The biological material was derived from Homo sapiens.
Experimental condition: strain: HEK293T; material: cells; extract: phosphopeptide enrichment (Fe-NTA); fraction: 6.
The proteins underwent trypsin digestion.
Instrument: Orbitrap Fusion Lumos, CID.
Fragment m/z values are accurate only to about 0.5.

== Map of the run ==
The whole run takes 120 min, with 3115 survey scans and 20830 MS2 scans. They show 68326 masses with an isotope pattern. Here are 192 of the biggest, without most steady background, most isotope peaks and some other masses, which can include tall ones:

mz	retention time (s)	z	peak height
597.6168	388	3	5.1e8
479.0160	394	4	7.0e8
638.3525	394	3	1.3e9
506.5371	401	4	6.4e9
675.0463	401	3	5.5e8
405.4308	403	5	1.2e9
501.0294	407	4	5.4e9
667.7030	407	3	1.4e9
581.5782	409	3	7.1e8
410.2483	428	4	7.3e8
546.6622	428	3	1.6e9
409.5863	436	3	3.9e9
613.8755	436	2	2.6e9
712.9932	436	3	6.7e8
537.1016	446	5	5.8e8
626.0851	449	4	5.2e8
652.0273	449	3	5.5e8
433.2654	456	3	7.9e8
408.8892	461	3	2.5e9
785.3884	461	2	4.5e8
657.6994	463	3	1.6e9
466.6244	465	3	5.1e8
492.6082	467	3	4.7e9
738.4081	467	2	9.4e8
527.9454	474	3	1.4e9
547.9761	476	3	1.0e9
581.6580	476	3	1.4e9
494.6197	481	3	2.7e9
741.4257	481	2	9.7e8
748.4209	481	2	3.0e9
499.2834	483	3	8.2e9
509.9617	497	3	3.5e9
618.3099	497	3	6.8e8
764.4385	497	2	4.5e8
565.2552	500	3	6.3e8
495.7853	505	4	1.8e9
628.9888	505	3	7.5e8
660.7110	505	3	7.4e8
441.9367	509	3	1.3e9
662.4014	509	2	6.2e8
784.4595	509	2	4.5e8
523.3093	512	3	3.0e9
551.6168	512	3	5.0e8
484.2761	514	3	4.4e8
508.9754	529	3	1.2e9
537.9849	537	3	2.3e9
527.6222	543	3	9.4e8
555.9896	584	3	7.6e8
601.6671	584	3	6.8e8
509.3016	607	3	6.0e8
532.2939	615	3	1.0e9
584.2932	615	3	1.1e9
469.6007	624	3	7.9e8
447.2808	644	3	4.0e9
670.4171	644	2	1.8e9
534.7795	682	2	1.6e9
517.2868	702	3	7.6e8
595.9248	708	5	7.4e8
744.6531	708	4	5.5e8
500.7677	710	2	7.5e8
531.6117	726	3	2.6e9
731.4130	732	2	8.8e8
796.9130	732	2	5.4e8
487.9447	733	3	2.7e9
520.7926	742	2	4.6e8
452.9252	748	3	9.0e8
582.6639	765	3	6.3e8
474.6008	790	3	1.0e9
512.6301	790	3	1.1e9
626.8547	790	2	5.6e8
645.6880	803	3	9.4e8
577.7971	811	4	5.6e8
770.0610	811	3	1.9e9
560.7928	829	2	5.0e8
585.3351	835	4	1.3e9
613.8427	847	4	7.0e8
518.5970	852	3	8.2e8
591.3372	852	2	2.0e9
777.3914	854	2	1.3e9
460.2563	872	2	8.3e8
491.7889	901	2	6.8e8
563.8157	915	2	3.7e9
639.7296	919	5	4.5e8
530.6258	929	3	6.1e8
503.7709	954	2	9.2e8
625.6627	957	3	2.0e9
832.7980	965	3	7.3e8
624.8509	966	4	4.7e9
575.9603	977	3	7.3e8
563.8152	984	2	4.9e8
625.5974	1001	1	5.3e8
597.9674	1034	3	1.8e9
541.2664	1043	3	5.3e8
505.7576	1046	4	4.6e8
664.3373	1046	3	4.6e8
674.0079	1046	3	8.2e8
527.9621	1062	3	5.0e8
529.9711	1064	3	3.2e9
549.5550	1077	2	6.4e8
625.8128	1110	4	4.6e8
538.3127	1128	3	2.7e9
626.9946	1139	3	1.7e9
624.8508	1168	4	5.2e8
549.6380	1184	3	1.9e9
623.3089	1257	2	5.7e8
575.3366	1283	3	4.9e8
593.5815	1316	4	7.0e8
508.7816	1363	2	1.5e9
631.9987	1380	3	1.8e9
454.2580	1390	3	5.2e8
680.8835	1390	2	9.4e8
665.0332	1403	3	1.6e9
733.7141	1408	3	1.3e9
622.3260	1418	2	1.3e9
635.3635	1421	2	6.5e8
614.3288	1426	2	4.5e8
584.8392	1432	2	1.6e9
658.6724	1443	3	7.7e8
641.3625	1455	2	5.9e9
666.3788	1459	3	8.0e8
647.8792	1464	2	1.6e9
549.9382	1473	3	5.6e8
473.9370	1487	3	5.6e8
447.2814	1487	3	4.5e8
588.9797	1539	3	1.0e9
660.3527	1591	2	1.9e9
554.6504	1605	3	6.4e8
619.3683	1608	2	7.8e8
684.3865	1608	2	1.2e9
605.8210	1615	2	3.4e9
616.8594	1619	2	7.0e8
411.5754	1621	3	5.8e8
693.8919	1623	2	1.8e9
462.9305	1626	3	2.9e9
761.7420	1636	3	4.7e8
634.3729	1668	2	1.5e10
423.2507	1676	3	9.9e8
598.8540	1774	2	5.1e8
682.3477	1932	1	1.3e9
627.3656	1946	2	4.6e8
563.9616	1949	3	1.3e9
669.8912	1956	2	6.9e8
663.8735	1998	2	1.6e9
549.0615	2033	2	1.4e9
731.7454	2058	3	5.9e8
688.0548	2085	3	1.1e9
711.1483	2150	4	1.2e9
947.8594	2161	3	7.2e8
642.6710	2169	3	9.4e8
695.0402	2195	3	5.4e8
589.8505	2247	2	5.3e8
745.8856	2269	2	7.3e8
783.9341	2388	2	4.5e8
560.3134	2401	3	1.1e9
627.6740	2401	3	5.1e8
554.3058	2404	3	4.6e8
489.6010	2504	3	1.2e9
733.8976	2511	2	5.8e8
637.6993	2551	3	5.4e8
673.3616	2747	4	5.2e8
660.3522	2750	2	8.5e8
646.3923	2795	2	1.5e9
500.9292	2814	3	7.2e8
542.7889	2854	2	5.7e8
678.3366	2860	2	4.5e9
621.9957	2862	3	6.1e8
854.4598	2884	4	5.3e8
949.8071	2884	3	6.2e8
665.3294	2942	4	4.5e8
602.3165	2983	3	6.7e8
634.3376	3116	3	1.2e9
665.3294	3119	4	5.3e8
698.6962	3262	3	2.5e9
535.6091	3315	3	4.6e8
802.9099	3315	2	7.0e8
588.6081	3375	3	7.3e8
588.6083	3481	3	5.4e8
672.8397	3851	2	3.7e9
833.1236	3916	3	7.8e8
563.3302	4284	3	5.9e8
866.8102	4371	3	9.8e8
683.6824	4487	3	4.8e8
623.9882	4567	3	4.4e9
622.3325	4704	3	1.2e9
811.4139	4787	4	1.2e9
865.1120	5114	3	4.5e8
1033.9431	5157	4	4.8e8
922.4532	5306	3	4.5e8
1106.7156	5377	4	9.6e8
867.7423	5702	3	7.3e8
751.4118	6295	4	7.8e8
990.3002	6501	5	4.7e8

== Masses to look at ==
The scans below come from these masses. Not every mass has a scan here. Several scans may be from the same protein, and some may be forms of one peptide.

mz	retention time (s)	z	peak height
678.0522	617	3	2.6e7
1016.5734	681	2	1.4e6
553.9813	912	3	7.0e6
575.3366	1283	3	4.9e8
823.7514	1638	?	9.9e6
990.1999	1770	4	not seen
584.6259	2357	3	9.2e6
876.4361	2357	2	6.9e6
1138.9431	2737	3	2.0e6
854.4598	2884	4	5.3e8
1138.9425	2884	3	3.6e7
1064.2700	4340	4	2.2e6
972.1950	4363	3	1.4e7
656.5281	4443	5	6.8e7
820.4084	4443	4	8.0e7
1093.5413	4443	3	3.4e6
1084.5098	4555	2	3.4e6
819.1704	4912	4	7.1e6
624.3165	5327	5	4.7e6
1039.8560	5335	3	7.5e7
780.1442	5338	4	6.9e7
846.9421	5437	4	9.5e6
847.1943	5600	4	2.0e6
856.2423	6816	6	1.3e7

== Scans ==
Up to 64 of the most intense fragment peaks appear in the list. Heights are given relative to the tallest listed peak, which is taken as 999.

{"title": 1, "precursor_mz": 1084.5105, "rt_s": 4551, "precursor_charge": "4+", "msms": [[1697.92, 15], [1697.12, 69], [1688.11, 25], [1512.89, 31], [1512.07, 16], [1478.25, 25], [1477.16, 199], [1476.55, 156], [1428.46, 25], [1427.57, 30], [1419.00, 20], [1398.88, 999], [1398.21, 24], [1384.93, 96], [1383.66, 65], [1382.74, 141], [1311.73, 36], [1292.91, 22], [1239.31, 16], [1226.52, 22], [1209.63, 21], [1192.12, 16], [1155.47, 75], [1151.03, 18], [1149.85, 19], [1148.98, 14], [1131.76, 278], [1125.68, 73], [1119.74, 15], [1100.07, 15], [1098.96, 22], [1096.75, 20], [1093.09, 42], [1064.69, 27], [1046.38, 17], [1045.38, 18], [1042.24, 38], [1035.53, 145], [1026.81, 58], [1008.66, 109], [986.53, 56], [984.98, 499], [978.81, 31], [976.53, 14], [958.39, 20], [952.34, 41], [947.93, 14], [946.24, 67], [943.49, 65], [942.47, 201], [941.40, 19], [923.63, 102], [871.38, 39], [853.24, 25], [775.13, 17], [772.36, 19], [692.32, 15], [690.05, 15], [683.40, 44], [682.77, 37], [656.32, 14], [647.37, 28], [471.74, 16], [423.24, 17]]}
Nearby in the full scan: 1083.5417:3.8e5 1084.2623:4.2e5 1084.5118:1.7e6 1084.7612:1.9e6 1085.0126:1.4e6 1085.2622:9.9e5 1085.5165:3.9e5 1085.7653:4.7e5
Likeliest peptide: [TMT6plex]-IVVGSSVAPGNTAPS[Phospho]PSS[Phospho]PTSPTSDATTSLEMNNPHAIPR with an M+1 precursor
Est. probability: 0.20
Alternatives: [TMT6plex]-IVVGSSVAPGNTAPS[Phospho]PSSPTS[Phospho]PTSDATTSLEMNNPHAIPR with an M+1 precursor (0.15); [TMT6plex]-IVVGSSVAPGNTAPSPSS[Phospho]PTS[Phospho]PTSDATTSLEMNNPHAIPR with an M+1 precursor (0.15); [TMT6plex]-IVVGSSVAPGNTAPSPS[Phospho]S[Phospho]PTSPTSDATTSLEMNNPHAIPR with an M+1 precursor (0.05)
Source protein: Protein numb homolog (NUMB, P49757), if the peptide is right
Identified fragments, taking the likeliest candidate:
984.98  y27³⁺
1131.76  y32³⁺
942.47  b8
1476.55  y27²⁺
1382.74  b13
1008.66  y28³⁺
1383.66  b13 M+1
943.49  b8 M+1
1093.09  b21-H3PO4²⁺
871.38  b7
1042.24  y29³⁺
1311.73  b12
1427.57  y27-H3PO4²⁺
1096.75  b10

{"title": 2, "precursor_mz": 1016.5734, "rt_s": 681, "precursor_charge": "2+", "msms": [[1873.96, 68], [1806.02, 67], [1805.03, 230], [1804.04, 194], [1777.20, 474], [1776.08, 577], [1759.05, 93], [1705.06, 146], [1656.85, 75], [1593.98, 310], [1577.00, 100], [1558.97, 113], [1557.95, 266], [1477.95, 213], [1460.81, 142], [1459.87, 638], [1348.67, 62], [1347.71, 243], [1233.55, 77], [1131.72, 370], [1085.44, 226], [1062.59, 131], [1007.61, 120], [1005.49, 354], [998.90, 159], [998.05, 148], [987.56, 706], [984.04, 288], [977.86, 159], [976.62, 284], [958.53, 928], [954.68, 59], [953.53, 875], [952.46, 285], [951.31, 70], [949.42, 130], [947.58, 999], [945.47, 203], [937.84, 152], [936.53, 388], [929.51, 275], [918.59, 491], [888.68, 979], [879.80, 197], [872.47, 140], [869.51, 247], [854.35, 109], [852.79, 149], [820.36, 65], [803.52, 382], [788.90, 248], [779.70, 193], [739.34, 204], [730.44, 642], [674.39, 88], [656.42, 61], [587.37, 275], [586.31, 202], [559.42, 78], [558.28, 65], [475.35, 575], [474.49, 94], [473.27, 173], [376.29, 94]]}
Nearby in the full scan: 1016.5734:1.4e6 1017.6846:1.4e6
Likeliest peptide: [TMT6plex]-K[TMT6plex]SES[Phospho]DK[TMT6plex]DVK[TMT6plex]
Est. probability: 0.98
Source protein: Serine/arginine-rich splicing factor 11 (SRSF11, Q05519)
Identified fragments:
947.58  y4
953.53  b4-NH3
987.56  b5-H3PO4
730.44  b7-H3PO4²⁺
1459.87  b7-H3PO4
475.35  y2
803.52  b3
1131.72  y6-H3PO4
952.46  b4-H2O
587.37  b1
1557.95  b7
1347.71  y8-H3PO4
1085.44  b5
1460.81  b7-H3PO4 M+1
872.47  b4-H3PO4
1062.59  y5
1007.61  precursor-H2O²⁺
376.29  y1
674.39  b2
559.42  a1
1656.85  b8
1348.67  y8-H3PO4 M+1
656.42  b2-H2O
954.68  b4-NH3 M+1

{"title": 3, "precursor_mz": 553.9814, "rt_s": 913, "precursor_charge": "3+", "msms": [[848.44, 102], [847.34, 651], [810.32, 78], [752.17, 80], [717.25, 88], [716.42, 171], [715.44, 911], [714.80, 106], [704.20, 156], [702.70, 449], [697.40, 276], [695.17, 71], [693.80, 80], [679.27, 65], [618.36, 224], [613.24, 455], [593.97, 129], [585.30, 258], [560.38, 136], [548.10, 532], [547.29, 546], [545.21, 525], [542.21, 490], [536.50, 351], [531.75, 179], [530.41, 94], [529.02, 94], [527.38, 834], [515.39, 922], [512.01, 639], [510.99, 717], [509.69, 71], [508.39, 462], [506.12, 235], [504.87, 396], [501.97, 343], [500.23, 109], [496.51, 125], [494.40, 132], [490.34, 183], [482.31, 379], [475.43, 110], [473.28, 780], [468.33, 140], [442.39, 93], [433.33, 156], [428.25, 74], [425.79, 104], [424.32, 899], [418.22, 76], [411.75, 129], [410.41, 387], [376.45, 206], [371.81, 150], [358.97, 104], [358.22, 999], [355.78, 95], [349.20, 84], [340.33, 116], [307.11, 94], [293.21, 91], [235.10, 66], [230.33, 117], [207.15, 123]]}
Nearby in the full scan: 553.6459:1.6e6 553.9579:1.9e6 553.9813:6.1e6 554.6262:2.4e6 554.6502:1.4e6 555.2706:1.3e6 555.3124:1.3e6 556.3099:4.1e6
Likeliest peptide: [TMT6plex]-S[Phospho]RSPIIHSPK[TMT6plex]
Est. probability: 0.50
Alternatives: [TMT6plex]-SRS[Phospho]PIIHSPK[TMT6plex] (0.50)
Source protein: Pre-mRNA cleavage complex 2 protein Pcf11 (PCF11, O94913)
Identified fragments, taking the likeliest candidate:
358.22  y1-H2O
473.28  y2
510.99  y7²⁺
482.31  b6²⁺
697.40  y4
376.45  y1
433.33  b6-H3PO4²⁺
560.38  y3
593.97  b9-H3PO4²⁺
425.79  b5²⁺
810.32  y5
679.27  y4-H2O

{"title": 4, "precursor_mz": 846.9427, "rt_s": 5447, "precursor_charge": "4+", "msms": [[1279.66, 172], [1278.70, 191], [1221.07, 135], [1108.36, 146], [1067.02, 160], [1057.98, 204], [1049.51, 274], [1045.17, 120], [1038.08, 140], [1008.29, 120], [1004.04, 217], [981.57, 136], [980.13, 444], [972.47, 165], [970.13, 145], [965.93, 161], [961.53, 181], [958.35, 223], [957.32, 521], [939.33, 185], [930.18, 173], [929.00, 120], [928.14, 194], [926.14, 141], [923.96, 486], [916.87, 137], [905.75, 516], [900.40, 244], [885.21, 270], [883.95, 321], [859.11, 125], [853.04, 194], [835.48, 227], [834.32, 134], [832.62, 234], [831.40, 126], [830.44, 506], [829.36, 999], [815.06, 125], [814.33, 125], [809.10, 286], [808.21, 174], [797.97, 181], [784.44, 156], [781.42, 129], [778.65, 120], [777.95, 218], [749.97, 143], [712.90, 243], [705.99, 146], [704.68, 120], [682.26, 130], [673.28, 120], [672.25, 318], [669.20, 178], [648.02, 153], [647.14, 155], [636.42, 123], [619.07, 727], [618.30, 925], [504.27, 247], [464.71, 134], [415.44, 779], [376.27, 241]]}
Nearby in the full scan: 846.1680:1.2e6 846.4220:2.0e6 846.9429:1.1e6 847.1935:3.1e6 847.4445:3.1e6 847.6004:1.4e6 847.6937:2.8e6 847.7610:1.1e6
Likeliest peptide: [TMT6plex]-SPEEPSTPGTVVSS[Phospho]PSISTPPIVPDIQK[TMT6plex]
Est. probability: 0.45
Alternatives: [TMT6plex]-SPEEPSTPGTVVS[Phospho]SPSISTPPIVPDIQK[TMT6plex] (0.10); [TMT6plex]-SPEEPSTPGT[Phospho]VVSSPSISTPPIVPDIQK[TMT6plex] (0.05); [TMT6plex]-SPEEPSTPGTVVSSPS[Phospho]ISTPPIVPDIQK[TMT6plex] (0.05)
Source protein: Pre-mRNA cleavage complex 2 protein Pcf11 (PCF11, O94913), if the peptide is right
Identified fragments, taking the likeliest candidate:
829.36  y5
618.30  y9²⁺
415.44  y5²⁺
957.32  b7
830.44  y5 M+1
672.25  b4
504.27  y2
376.27  y1
832.62  b15-H3PO4²⁺ or b14²⁺
958.35  b7 M+1
939.33  b7-H2O or y16-H3PO4²⁺
981.57  b17²⁺
464.71  y6²⁺
673.28  b4 M+1

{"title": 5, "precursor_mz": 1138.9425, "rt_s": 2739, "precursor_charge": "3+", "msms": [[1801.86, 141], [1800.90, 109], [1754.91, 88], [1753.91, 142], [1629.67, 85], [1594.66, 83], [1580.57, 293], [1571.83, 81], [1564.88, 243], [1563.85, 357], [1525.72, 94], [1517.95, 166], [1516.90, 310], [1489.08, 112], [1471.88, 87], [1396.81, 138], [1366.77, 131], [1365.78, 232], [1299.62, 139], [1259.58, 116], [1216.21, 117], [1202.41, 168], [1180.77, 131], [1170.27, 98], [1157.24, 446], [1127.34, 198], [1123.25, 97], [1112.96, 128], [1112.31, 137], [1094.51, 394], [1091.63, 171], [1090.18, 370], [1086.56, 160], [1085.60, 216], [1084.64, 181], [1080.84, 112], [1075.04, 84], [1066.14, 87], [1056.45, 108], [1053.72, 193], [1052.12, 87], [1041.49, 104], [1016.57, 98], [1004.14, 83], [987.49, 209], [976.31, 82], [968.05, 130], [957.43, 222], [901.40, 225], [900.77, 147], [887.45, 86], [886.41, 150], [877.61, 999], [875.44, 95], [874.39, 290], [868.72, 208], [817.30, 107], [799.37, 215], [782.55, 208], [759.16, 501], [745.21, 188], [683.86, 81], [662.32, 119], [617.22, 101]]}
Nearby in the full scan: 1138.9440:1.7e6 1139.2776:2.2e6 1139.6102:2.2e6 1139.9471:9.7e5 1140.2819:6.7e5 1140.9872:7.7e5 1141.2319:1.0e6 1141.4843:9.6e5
Likeliest peptide: [TMT6plex]-STAQQELDGK[TMT6plex]PAS[Phospho]PTPVIVASHTANK[TMT6plex]
Est. probability: 0.98
Source protein: Coatomer subunit beta' (COPB2, P35606)
Identified fragments:
877.61  b13-H3PO4²⁺
759.16  b10²⁺
1157.24  y18²⁺
1563.85  y13
1516.90  b10
874.39  b6
1564.88  y13 M+1
1365.78  y11
901.40  y15²⁺
957.43  y7
799.37  y5
987.49  b7
782.55  y13²⁺
745.21  b5
1517.95  b10 M+1
886.41  y6
1753.91  b13-H3PO4
1801.86  y15
1299.62  b21-H2O²⁺
1366.77  y11 M+1
1180.77  b19-H3PO4²⁺
662.32  y4
1216.21  b20-H3PO4²⁺
1259.58  b21-H3PO4²⁺
1056.45  y8
617.22  b4
1016.57  b15-H2O²⁺
875.44  b6 M+1
1754.91  b13-H3PO4 M+1
887.45  y6 M+1
1075.04  b17-H3PO4²⁺

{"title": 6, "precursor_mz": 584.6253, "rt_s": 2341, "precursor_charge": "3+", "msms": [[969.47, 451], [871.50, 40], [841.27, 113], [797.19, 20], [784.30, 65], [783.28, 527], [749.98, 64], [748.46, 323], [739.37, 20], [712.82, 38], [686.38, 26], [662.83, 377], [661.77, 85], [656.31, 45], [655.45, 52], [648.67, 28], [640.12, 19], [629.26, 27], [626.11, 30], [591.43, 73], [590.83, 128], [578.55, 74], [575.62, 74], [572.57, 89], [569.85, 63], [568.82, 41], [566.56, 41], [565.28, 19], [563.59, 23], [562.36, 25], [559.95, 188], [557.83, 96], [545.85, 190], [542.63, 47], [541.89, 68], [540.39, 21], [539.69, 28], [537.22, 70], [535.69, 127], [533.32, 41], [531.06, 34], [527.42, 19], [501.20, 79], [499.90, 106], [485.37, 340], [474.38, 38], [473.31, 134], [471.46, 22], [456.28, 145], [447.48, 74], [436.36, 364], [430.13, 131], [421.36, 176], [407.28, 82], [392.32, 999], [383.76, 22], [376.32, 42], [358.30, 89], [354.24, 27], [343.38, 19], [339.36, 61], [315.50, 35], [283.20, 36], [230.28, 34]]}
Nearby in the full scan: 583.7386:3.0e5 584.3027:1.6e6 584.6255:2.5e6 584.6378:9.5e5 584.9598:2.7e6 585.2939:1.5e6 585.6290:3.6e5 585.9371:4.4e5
Likeliest peptide: [TMT6plex]-SFS[Phospho]PLQPGQAPTGR
Est. probability: 0.90
Alternatives: [TMT6plex]-S[Phospho]FSPLQPGQAPTGR (0.10)
Source protein: Autophagy-related protein 9A (ATG9A, Q7Z3C6)
Identified fragments, taking the likeliest candidate:
392.32  y8²⁺
783.28  y8
969.47  b6
436.36  a2 or b6-H3PO4²⁺
421.36  b5²⁺
456.28  y9²⁺
430.13  y4
841.27  b5
661.77  b10²⁺ or b11-H3PO4²⁺
501.20  y5
784.30  y8 M+1
629.26  y6
686.38  y7
562.36  b8²⁺

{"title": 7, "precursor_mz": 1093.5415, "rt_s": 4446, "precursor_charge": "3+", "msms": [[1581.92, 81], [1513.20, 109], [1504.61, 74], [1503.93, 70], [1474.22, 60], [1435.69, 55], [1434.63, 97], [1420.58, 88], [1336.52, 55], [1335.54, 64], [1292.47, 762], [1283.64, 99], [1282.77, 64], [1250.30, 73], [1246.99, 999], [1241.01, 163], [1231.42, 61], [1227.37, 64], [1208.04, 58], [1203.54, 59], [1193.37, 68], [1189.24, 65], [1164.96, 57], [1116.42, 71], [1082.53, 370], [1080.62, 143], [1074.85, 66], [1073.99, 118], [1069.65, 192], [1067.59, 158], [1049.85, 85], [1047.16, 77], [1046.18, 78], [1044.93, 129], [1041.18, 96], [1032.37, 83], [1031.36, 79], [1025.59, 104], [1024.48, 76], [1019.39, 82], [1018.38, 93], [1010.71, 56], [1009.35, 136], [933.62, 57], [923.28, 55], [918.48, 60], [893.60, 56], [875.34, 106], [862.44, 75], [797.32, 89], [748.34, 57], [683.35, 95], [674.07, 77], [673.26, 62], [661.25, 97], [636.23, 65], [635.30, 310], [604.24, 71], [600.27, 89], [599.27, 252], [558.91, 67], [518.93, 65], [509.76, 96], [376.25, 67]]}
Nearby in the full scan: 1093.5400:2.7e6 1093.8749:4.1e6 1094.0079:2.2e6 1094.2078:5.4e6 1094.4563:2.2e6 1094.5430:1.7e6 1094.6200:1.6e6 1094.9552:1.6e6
Likeliest peptide: [TMT6plex]-LGIAVIHGEAQDAESDLVDGRHS[Phospho]PPMVR
Est. probability: 0.90
Source protein: Phosphoribosyl pyrophosphate synthase-associated protein 2 (PRPSAP2, O60256)
Identified fragments:
1082.53  b19²⁺
599.27  y5
1080.62  y19²⁺
1044.93  y18²⁺
509.76  y9-H3PO4²⁺
683.35  b5
1018.38  y9-H3PO4
600.27  y5 M+1
1024.48  b18²⁺
1116.42  y9
1503.93  b27-H3PO4²⁺
1193.37  y22-H3PO4²⁺
558.91  y9²⁺
673.26  y12-H3PO4²⁺
1231.42  y10
918.48  b16²⁺
748.34  y6-H2O
933.62  b7

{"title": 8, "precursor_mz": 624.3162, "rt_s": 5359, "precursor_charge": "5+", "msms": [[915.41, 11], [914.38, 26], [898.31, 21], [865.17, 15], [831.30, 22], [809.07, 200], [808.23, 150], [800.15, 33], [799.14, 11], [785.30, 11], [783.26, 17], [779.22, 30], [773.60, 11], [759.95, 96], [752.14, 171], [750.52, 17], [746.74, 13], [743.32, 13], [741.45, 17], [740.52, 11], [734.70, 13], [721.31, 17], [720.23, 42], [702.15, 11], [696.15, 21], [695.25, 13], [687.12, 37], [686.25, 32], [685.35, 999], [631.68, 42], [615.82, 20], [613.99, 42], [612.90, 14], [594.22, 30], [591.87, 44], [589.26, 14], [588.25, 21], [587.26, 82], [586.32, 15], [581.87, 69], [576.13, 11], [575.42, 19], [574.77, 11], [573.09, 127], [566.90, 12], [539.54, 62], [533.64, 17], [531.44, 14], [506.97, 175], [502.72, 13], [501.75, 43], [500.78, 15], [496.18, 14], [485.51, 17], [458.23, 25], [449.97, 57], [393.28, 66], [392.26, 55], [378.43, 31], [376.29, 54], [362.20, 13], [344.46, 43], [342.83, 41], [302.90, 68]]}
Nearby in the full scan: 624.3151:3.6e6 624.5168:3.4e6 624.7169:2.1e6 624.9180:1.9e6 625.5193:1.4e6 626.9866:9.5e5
Likeliest peptide: [TMT6plex]-NENPVDYTVQIPPSTTYAIT[Phospho]PMK[TMT6plex]
Est. probability: 0.95
Source protein: Interleukin enhancer-binding factor 3 (ILF3, Q12906)
Identified fragments:
752.14  b11²⁺
808.23  y12²⁺
759.95  y11²⁺
587.26  b3
376.29  y1
588.25  b3 M+1

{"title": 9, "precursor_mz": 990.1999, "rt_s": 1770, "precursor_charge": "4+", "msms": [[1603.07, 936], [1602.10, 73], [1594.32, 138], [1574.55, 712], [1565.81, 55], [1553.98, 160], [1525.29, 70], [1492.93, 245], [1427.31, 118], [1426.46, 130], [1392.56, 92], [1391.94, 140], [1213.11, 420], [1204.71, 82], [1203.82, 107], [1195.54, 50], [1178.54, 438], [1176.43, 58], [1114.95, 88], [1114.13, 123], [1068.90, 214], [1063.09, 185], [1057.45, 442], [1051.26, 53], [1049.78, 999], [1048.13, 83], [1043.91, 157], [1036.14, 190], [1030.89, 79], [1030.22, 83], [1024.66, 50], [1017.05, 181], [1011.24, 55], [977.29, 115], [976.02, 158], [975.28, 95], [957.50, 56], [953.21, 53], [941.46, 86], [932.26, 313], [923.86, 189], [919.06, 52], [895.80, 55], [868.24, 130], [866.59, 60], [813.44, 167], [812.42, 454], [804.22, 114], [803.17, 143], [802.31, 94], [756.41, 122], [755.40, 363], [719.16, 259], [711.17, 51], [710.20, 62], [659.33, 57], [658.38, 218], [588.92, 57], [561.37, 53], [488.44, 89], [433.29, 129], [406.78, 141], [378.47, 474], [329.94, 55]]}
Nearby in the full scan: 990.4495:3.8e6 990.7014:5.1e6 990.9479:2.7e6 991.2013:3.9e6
Likeliest peptide: [TMT6plex]-PSYGSGYQSHQGQQQSYNQS[Phospho]PYSNYGPPQGK[TMT6plex]
Est. probability: 0.90
Source protein: Interleukin enhancer-binding factor 3 (ILF3, Q12906)
Identified fragments:
378.47  y5²⁺
812.42  y6
1057.45  b17²⁺
755.40  y5
932.26  b15²⁺
719.16  y11²⁺
658.38  y4
813.44  y6 M+1
406.78  y6²⁺
1391.94  b22²⁺
868.24  b14²⁺
1426.46  b23-H2O²⁺ or b23-NH3²⁺
433.29  y2
1114.13  b18²⁺
756.41  y5 M+1
975.28  b16²⁺ or y7
802.31  y12²⁺
1392.56  y22-H2O²⁺
488.44  y7²⁺
941.46  b7
866.59  y13²⁺
588.92  y9²⁺
659.33  y4 M+1
957.50  y7-H2O
329.94  y4²⁺
561.37  y3

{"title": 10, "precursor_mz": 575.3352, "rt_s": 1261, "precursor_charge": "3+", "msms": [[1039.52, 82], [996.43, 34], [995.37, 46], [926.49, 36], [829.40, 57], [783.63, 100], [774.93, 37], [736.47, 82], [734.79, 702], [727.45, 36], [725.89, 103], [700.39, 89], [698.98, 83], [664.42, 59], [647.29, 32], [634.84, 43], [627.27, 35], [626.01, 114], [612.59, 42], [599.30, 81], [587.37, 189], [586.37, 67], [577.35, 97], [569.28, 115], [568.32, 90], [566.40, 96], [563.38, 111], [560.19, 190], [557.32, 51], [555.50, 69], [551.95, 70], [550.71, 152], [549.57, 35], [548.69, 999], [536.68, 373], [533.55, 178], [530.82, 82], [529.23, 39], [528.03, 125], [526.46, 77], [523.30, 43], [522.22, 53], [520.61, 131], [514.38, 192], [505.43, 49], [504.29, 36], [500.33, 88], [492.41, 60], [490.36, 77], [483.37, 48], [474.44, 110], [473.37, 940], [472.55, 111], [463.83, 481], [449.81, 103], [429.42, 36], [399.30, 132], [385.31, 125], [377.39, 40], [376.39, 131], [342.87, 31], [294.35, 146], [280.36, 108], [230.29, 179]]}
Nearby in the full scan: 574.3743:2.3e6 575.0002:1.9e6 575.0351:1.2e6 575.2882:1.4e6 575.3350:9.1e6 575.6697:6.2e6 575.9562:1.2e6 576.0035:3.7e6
Likeliest peptide: [TMT6plex]-K[TMT6plex]PIETGS[Phospho]PK[TMT6plex]
Est. probability: 0.55
Alternatives: [TMT6plex]-K[TMT6plex]PIET[Phospho]GSPK[TMT6plex] (0.45)
Source protein: Serine/arginine-rich splicing factor 11 (SRSF11, Q05519)
Identified fragments, taking the likeliest candidate:
473.37  y2
463.83  b4²⁺
514.38  b5²⁺
587.37  b1
294.35  b1²⁺
399.30  b3²⁺
376.39  y1
520.61  y8-H3PO4²⁺ or y7²⁺
569.28  y8²⁺
626.01  b8-H3PO4²⁺
474.44  y2 M+1
577.35  b7-H3PO4²⁺
700.39  y5-H3PO4
599.30  y4-H3PO4
829.40  y6-H3PO4
377.39  y1 M+1
926.49  b4
342.87  b2²⁺

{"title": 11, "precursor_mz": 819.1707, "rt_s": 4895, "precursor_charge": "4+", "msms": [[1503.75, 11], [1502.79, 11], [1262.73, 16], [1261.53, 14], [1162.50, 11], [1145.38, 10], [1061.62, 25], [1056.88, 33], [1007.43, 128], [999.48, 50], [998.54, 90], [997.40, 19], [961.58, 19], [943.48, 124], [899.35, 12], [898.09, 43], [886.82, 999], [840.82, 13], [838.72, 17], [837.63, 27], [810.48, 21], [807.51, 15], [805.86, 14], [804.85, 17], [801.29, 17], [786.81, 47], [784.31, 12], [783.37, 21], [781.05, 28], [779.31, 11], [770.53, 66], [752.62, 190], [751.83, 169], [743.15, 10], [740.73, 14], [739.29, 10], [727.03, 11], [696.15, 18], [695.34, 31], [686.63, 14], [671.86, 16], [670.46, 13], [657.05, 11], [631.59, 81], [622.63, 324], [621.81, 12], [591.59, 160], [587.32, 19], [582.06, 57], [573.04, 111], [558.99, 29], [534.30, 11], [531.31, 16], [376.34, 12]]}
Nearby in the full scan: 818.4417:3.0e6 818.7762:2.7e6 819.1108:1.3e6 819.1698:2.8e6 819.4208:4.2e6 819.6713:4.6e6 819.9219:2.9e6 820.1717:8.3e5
Likeliest peptide: [TMT6plex]-NENPVDYTVQIPPSTTYAIT[Phospho]PMK[TMT6plex]R
Est. probability: 0.45
Alternatives: [TMT6plex]-NENPVDYTVQIPPS[Phospho]TTYAITPMK[TMT6plex]R (0.15); [TMT6plex]-NENPVDYTVQIPPSTTY[Phospho]AITPMK[TMT6plex]R (0.15); [TMT6plex]-NENPVDYTVQIPPST[Phospho]TYAITPMK[TMT6plex]R (0.10)
Source protein: Interleukin enhancer-binding factor 3 (ILF3, Q12906)
Identified fragments, taking the likeliest candidate:
886.82  y13²⁺
751.83  b11²⁺
591.59  y13³⁺
1007.43  y15²⁺ or y16-H3PO4²⁺
943.48  y14²⁺ or b15²⁺
631.59  b9²⁺
582.06  b8²⁺
1056.88  y16²⁺
837.63  y13-H3PO4²⁺
1061.62  b7
783.37  b5
784.31  b5 M+1

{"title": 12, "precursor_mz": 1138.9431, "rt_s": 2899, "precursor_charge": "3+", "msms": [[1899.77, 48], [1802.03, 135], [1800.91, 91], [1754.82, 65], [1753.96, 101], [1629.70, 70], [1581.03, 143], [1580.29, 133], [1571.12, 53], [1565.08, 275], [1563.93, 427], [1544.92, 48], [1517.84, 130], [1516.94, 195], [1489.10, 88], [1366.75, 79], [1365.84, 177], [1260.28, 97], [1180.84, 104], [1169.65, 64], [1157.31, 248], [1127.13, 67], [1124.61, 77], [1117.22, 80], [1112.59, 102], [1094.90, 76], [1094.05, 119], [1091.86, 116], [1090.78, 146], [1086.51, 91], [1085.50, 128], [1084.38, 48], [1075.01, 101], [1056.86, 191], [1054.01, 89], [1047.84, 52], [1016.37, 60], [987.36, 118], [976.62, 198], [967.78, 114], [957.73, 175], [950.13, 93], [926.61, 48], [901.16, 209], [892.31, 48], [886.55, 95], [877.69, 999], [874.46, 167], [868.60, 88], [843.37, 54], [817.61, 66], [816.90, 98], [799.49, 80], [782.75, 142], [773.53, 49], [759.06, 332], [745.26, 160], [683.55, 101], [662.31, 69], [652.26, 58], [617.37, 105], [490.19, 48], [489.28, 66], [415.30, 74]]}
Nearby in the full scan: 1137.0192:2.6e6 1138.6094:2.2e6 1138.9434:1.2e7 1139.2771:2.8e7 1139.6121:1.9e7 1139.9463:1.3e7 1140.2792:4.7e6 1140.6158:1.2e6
Same precursor as scan 5, but 3 min later. Shared peaks include scan 5's y6, y7, y8, y11, y13, y13²⁺, y15 and y18²⁺.
Likeliest peptide: [TMT6plex]-STAQQELDGK[TMT6plex]PAS[Phospho]PTPVIVASHTANK[TMT6plex]
Est. probability: 0.98
Source protein: Coatomer subunit beta' (COPB2, P35606)
Identified fragments:
877.69  b13-H3PO4²⁺
1563.93  y13
759.06  b10²⁺
1565.08  y13 M+1
1157.31  y18²⁺
976.62  b15-H3PO4²⁺ or y23³⁺
1516.94  b10
1056.86  y8
1365.84  y11
957.73  y7
874.46  b6
745.26  b5
782.75  y13²⁺
1802.03  y15
1517.84  b10 M+1
1085.50  b8-NH3
987.36  b7
617.37  b4
683.55  y11²⁺
1753.96  b13-H3PO4
1075.01  b17-H3PO4²⁺
816.90  y14-H3PO4²⁺
886.55  y6
950.13  y16²⁺
1086.51  b8-NH3 M+1
1800.91  y16-H3PO4
868.60  y6-H2O
799.49  y5
1366.75  y11 M+1
662.31  y4
489.28  b3
1754.82  b13-H3PO4 M+1
1169.65  y9
773.53  y13-H2O²⁺

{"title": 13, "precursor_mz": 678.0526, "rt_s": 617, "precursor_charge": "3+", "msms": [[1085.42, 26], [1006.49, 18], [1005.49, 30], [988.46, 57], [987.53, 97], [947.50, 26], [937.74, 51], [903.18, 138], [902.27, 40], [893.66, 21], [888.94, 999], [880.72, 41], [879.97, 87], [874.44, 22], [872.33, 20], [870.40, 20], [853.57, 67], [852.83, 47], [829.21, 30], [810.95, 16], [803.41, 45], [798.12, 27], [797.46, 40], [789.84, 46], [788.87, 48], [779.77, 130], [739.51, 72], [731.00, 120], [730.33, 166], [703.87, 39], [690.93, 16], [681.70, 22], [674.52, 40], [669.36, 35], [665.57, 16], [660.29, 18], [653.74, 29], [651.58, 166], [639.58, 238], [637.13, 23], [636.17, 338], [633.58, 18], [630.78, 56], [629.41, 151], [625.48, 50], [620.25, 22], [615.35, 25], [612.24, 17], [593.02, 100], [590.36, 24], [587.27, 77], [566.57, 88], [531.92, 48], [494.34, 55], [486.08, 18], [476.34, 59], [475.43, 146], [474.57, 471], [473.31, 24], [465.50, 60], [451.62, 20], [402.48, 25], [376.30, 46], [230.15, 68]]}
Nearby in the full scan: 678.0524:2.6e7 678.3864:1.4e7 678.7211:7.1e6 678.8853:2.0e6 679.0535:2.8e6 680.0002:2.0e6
The same neutral mass as scan 2, in a different charge state. Shared peaks include that scan's b3, b5, y1 and y4.
Likeliest peptide: [TMT6plex]-K[TMT6plex]SES[Phospho]DK[TMT6plex]DVK[TMT6plex]
Est. probability: 0.98
Source protein: Serine/arginine-rich splicing factor 11 (SRSF11, Q05519)
Identified fragments:
474.57  y4²⁺
730.33  b7-H3PO4²⁺
779.77  b7²⁺ or b8-H3PO4²⁺
987.53  b5-H3PO4
566.57  y6-H3PO4²⁺
988.46  b5-H3PO4 M+1
494.34  b5-H3PO4²⁺
531.92  y5²⁺
376.30  y1
803.41  b3
1085.42  b5
947.50  y4
615.35  y6²⁺
590.36  y3

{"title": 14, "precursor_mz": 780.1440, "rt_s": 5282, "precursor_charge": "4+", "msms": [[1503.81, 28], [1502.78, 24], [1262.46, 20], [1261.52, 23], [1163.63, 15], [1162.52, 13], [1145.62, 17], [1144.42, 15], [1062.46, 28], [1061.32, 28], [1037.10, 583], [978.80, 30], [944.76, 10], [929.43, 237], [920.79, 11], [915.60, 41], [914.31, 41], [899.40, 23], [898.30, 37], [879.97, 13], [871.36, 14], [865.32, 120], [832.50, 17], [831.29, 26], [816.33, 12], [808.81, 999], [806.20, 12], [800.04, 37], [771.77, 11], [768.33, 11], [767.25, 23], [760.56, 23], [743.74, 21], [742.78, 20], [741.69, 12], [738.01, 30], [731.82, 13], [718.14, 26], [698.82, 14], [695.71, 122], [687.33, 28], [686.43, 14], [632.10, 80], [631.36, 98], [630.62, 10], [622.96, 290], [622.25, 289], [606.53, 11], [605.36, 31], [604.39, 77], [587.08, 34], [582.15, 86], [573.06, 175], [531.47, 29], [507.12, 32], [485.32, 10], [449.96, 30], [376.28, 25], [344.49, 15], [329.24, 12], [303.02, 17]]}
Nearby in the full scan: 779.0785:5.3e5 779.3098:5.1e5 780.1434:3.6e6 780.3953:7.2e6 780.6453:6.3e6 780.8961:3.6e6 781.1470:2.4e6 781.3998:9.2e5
Likeliest peptide: [TMT6plex]-NENPVDYTVQIPPSTTYAIT[Phospho]PMK[TMT6plex]
Est. probability: 0.95
Source protein: Interleukin enhancer-binding factor 3 (ILF3, Q12906)
Identified fragments:
808.81  y12²⁺
622.25  b9-H2O²⁺
929.43  y15-H3PO4²⁺ or y14²⁺
695.71  b10²⁺
865.32  y13²⁺
631.36  b9²⁺
582.15  b8²⁺
587.08  b3
507.12  y2
1061.32  b7
1503.81  b11 M+1
687.33  y4-H3PO4
1502.78  b11
1261.52  b9
767.25  y4-H2O
1262.46  b9 M+1
871.36  y6-H3PO4
768.33  y4-H2O M+1

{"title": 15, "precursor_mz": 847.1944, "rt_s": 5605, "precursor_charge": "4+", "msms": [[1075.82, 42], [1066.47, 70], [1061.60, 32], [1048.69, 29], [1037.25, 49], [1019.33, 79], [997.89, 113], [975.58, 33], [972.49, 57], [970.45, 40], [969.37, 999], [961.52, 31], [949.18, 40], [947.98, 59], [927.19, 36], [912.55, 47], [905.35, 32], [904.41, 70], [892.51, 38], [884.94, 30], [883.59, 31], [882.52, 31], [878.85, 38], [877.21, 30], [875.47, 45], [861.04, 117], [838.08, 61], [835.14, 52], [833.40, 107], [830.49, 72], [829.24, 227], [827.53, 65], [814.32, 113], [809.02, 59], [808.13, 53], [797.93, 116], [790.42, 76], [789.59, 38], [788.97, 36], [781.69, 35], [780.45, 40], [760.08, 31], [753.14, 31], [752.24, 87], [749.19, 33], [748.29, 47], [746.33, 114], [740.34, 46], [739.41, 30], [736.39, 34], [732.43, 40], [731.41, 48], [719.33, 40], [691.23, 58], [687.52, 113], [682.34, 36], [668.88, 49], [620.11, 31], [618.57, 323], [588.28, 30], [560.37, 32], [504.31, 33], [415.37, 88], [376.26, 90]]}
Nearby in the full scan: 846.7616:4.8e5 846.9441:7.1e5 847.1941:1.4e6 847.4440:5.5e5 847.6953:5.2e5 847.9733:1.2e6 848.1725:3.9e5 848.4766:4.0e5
Likeliest peptide: [TMT6plex]-S[Phospho]PEEPSTPGTVVSSPSISTPPIVPDIQK[TMT6plex] with an M+1 precursor
Est. probability: 0.75
Alternatives: [TMT6plex]-SPEEPST[Phospho]PGTVVSSPSISTPPIVPDIQK[TMT6plex] with an M+1 precursor (0.10); [TMT6plex]-SPEEPS[Phospho]TPGTVVSSPSISTPPIVPDIQK[TMT6plex] with an M+1 precursor (0.05)
Source protein: Pre-mRNA cleavage complex 2 protein Pcf11 (PCF11, O94913)
Identified fragments, taking the likeliest candidate:
618.57  y9²⁺
829.24  y5
861.04  y14²⁺
997.89  y17²⁺
376.26  y1
415.37  y5²⁺
752.24  b4
1037.25  b7
504.31  y2
753.14  b4 M+1

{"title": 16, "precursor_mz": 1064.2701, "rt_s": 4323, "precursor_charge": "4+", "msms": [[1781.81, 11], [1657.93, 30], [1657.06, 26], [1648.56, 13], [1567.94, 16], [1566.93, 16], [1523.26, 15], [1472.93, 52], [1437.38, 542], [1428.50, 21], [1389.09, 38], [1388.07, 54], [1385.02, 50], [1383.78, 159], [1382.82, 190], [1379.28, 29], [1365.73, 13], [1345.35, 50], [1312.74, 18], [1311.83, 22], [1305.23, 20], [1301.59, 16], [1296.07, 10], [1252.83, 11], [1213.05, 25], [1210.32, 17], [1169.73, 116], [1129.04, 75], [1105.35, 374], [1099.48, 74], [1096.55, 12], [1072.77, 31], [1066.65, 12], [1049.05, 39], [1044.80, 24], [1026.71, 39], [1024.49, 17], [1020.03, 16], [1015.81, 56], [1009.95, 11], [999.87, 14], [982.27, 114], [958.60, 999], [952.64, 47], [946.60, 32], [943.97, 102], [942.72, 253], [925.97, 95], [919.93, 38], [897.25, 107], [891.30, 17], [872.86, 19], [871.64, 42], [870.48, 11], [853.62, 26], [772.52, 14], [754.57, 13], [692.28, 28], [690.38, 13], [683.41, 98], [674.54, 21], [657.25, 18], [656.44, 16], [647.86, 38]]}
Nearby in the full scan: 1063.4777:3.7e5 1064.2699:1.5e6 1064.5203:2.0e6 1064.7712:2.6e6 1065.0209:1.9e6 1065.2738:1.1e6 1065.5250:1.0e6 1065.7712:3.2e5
Likeliest peptide: [TMT6plex]-IVVGSSVAPGNTAPSPSSPTS[Phospho]PTSDATTSLEMNNPHAIPR
Est. probability: 0.25
Alternatives: [TMT6plex]-IVVGSSVAPGNTAPSPSS[Phospho]PTSPTSDATTSLEMNNPHAIPR (0.20); [TMT6plex]-IVVGSSVAPGNTAPSPSSPTSPTSDATTS[Phospho]LEMNNPHAIPR (0.10); [TMT6plex]-IVVGSSVAPGNTAPSPSSPTSPTS[Phospho]DATTSLEMNNPHAIPR (0.05)
Source protein: Protein numb homolog (NUMB, P49757), if the peptide is right
Identified fragments, taking the likeliest candidate:
942.72  b8
1382.82  b13
1383.78  b13 M+1
982.27  y28³⁺
925.97  y26³⁺
1015.81  y29³⁺
871.64  b7
1026.71  y19²⁺
1657.06  y32²⁺
853.62  b7-H2O
1311.83  b12
1312.74  b12 M+1

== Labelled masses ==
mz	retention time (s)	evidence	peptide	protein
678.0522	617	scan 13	[TMT6plex]-K[TMT6plex]SES[Phospho]DK[TMT6plex]DVK[TMT6plex]	SRSF11
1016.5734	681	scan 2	[TMT6plex]-K[TMT6plex]SES[Phospho]DK[TMT6plex]DVK[TMT6plex]	SRSF11
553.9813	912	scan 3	[TMT6plex]-S[Phospho]RSPIIHSPK[TMT6plex] (site uncertain)	PCF11
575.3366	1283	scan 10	[TMT6plex]-K[TMT6plex]PIETGS[Phospho]PK[TMT6plex] (site uncertain)	SRSF11
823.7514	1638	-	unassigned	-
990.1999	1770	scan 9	[TMT6plex]-PSYGSGYQSHQGQQQSYNQS[Phospho]PYSNYGPPQGK[TMT6plex]	ILF3
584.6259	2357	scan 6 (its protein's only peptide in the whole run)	[TMT6plex]-SFS[Phospho]PLQPGQAPTGR (site uncertain)	ATG9A (rests on one peptide)
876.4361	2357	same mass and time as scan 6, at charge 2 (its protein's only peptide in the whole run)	[TMT6plex]-SFS[Phospho]PLQPGQAPTGR (site uncertain)	ATG9A (rests on one peptide)
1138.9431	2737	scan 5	[TMT6plex]-STAQQELDGK[TMT6plex]PAS[Phospho]PTPVIVASHTANK[TMT6plex]	COPB2
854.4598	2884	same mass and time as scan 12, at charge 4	[TMT6plex]-STAQQELDGK[TMT6plex]PAS[Phospho]PTPVIVASHTANK[TMT6plex]	COPB2
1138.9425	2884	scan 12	[TMT6plex]-STAQQELDGK[TMT6plex]PAS[Phospho]PTPVIVASHTANK[TMT6plex]	COPB2
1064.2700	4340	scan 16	[TMT6plex]-IVVGSSVAPGNTAPSPSSPTS[Phospho]PTSDATTSLEMNNPHAIPR (only a guess)	NUMB, if the peptide is right
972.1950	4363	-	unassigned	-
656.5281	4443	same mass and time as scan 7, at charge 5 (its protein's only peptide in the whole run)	[TMT6plex]-LGIAVIHGEAQDAESDLVDGRHS[Phospho]PPMVR	PRPSAP2 (rests on one peptide)
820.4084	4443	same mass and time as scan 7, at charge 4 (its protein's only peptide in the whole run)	[TMT6plex]-LGIAVIHGEAQDAESDLVDGRHS[Phospho]PPMVR	PRPSAP2 (rests on one peptide)
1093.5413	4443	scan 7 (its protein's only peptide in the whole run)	[TMT6plex]-LGIAVIHGEAQDAESDLVDGRHS[Phospho]PPMVR	PRPSAP2 (rests on one peptide)
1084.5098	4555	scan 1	[TMT6plex]-IVVGSSVAPGNTAPS[Phospho]PSS[Phospho]PTSPTSDATTSLEMNNPHAIPR with an M+1 precursor (only a guess)	NUMB, if the peptide is right
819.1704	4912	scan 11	[TMT6plex]-NENPVDYTVQIPPSTTYAIT[Phospho]PMK[TMT6plex]R (site uncertain)	ILF3
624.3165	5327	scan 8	[TMT6plex]-NENPVDYTVQIPPSTTYAIT[Phospho]PMK[TMT6plex]	ILF3
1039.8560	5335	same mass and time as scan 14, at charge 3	[TMT6plex]-NENPVDYTVQIPPSTTYAIT[Phospho]PMK[TMT6plex]	ILF3
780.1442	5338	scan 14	[TMT6plex]-NENPVDYTVQIPPSTTYAIT[Phospho]PMK[TMT6plex]	ILF3
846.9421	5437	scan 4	[TMT6plex]-SPEEPSTPGTVVSS[Phospho]PSISTPPIVPDIQK[TMT6plex] (only a guess)	PCF11, if the peptide is right
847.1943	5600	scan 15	[TMT6plex]-S[Phospho]PEEPSTPGTVVSSPSISTPPIVPDIQK[TMT6plex] with an M+1 precursor (site uncertain)	PCF11
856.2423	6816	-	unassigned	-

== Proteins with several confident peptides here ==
- Scans 2, 10 and 13: 2 peptides of Serine/arginine-rich splicing factor 11 (SRSF11, Q05519). These scans cover residues 411-419 and 443-451 of its 484 residues.
- Scans 3 and 15: 2 peptides of Pre-mRNA cleavage complex 2 protein Pcf11 (PCF11, O94913). These scans cover residues 169-196 and 487-496 of its 1555 residues. Scan 4 may belong here too.
- Scans 8, 9, 11 and 14: 3 peptides of Interleukin enhancer-binding factor 3 (ILF3, Q12906). These scans cover residues 349-372 and 743-773 of its 894 residues.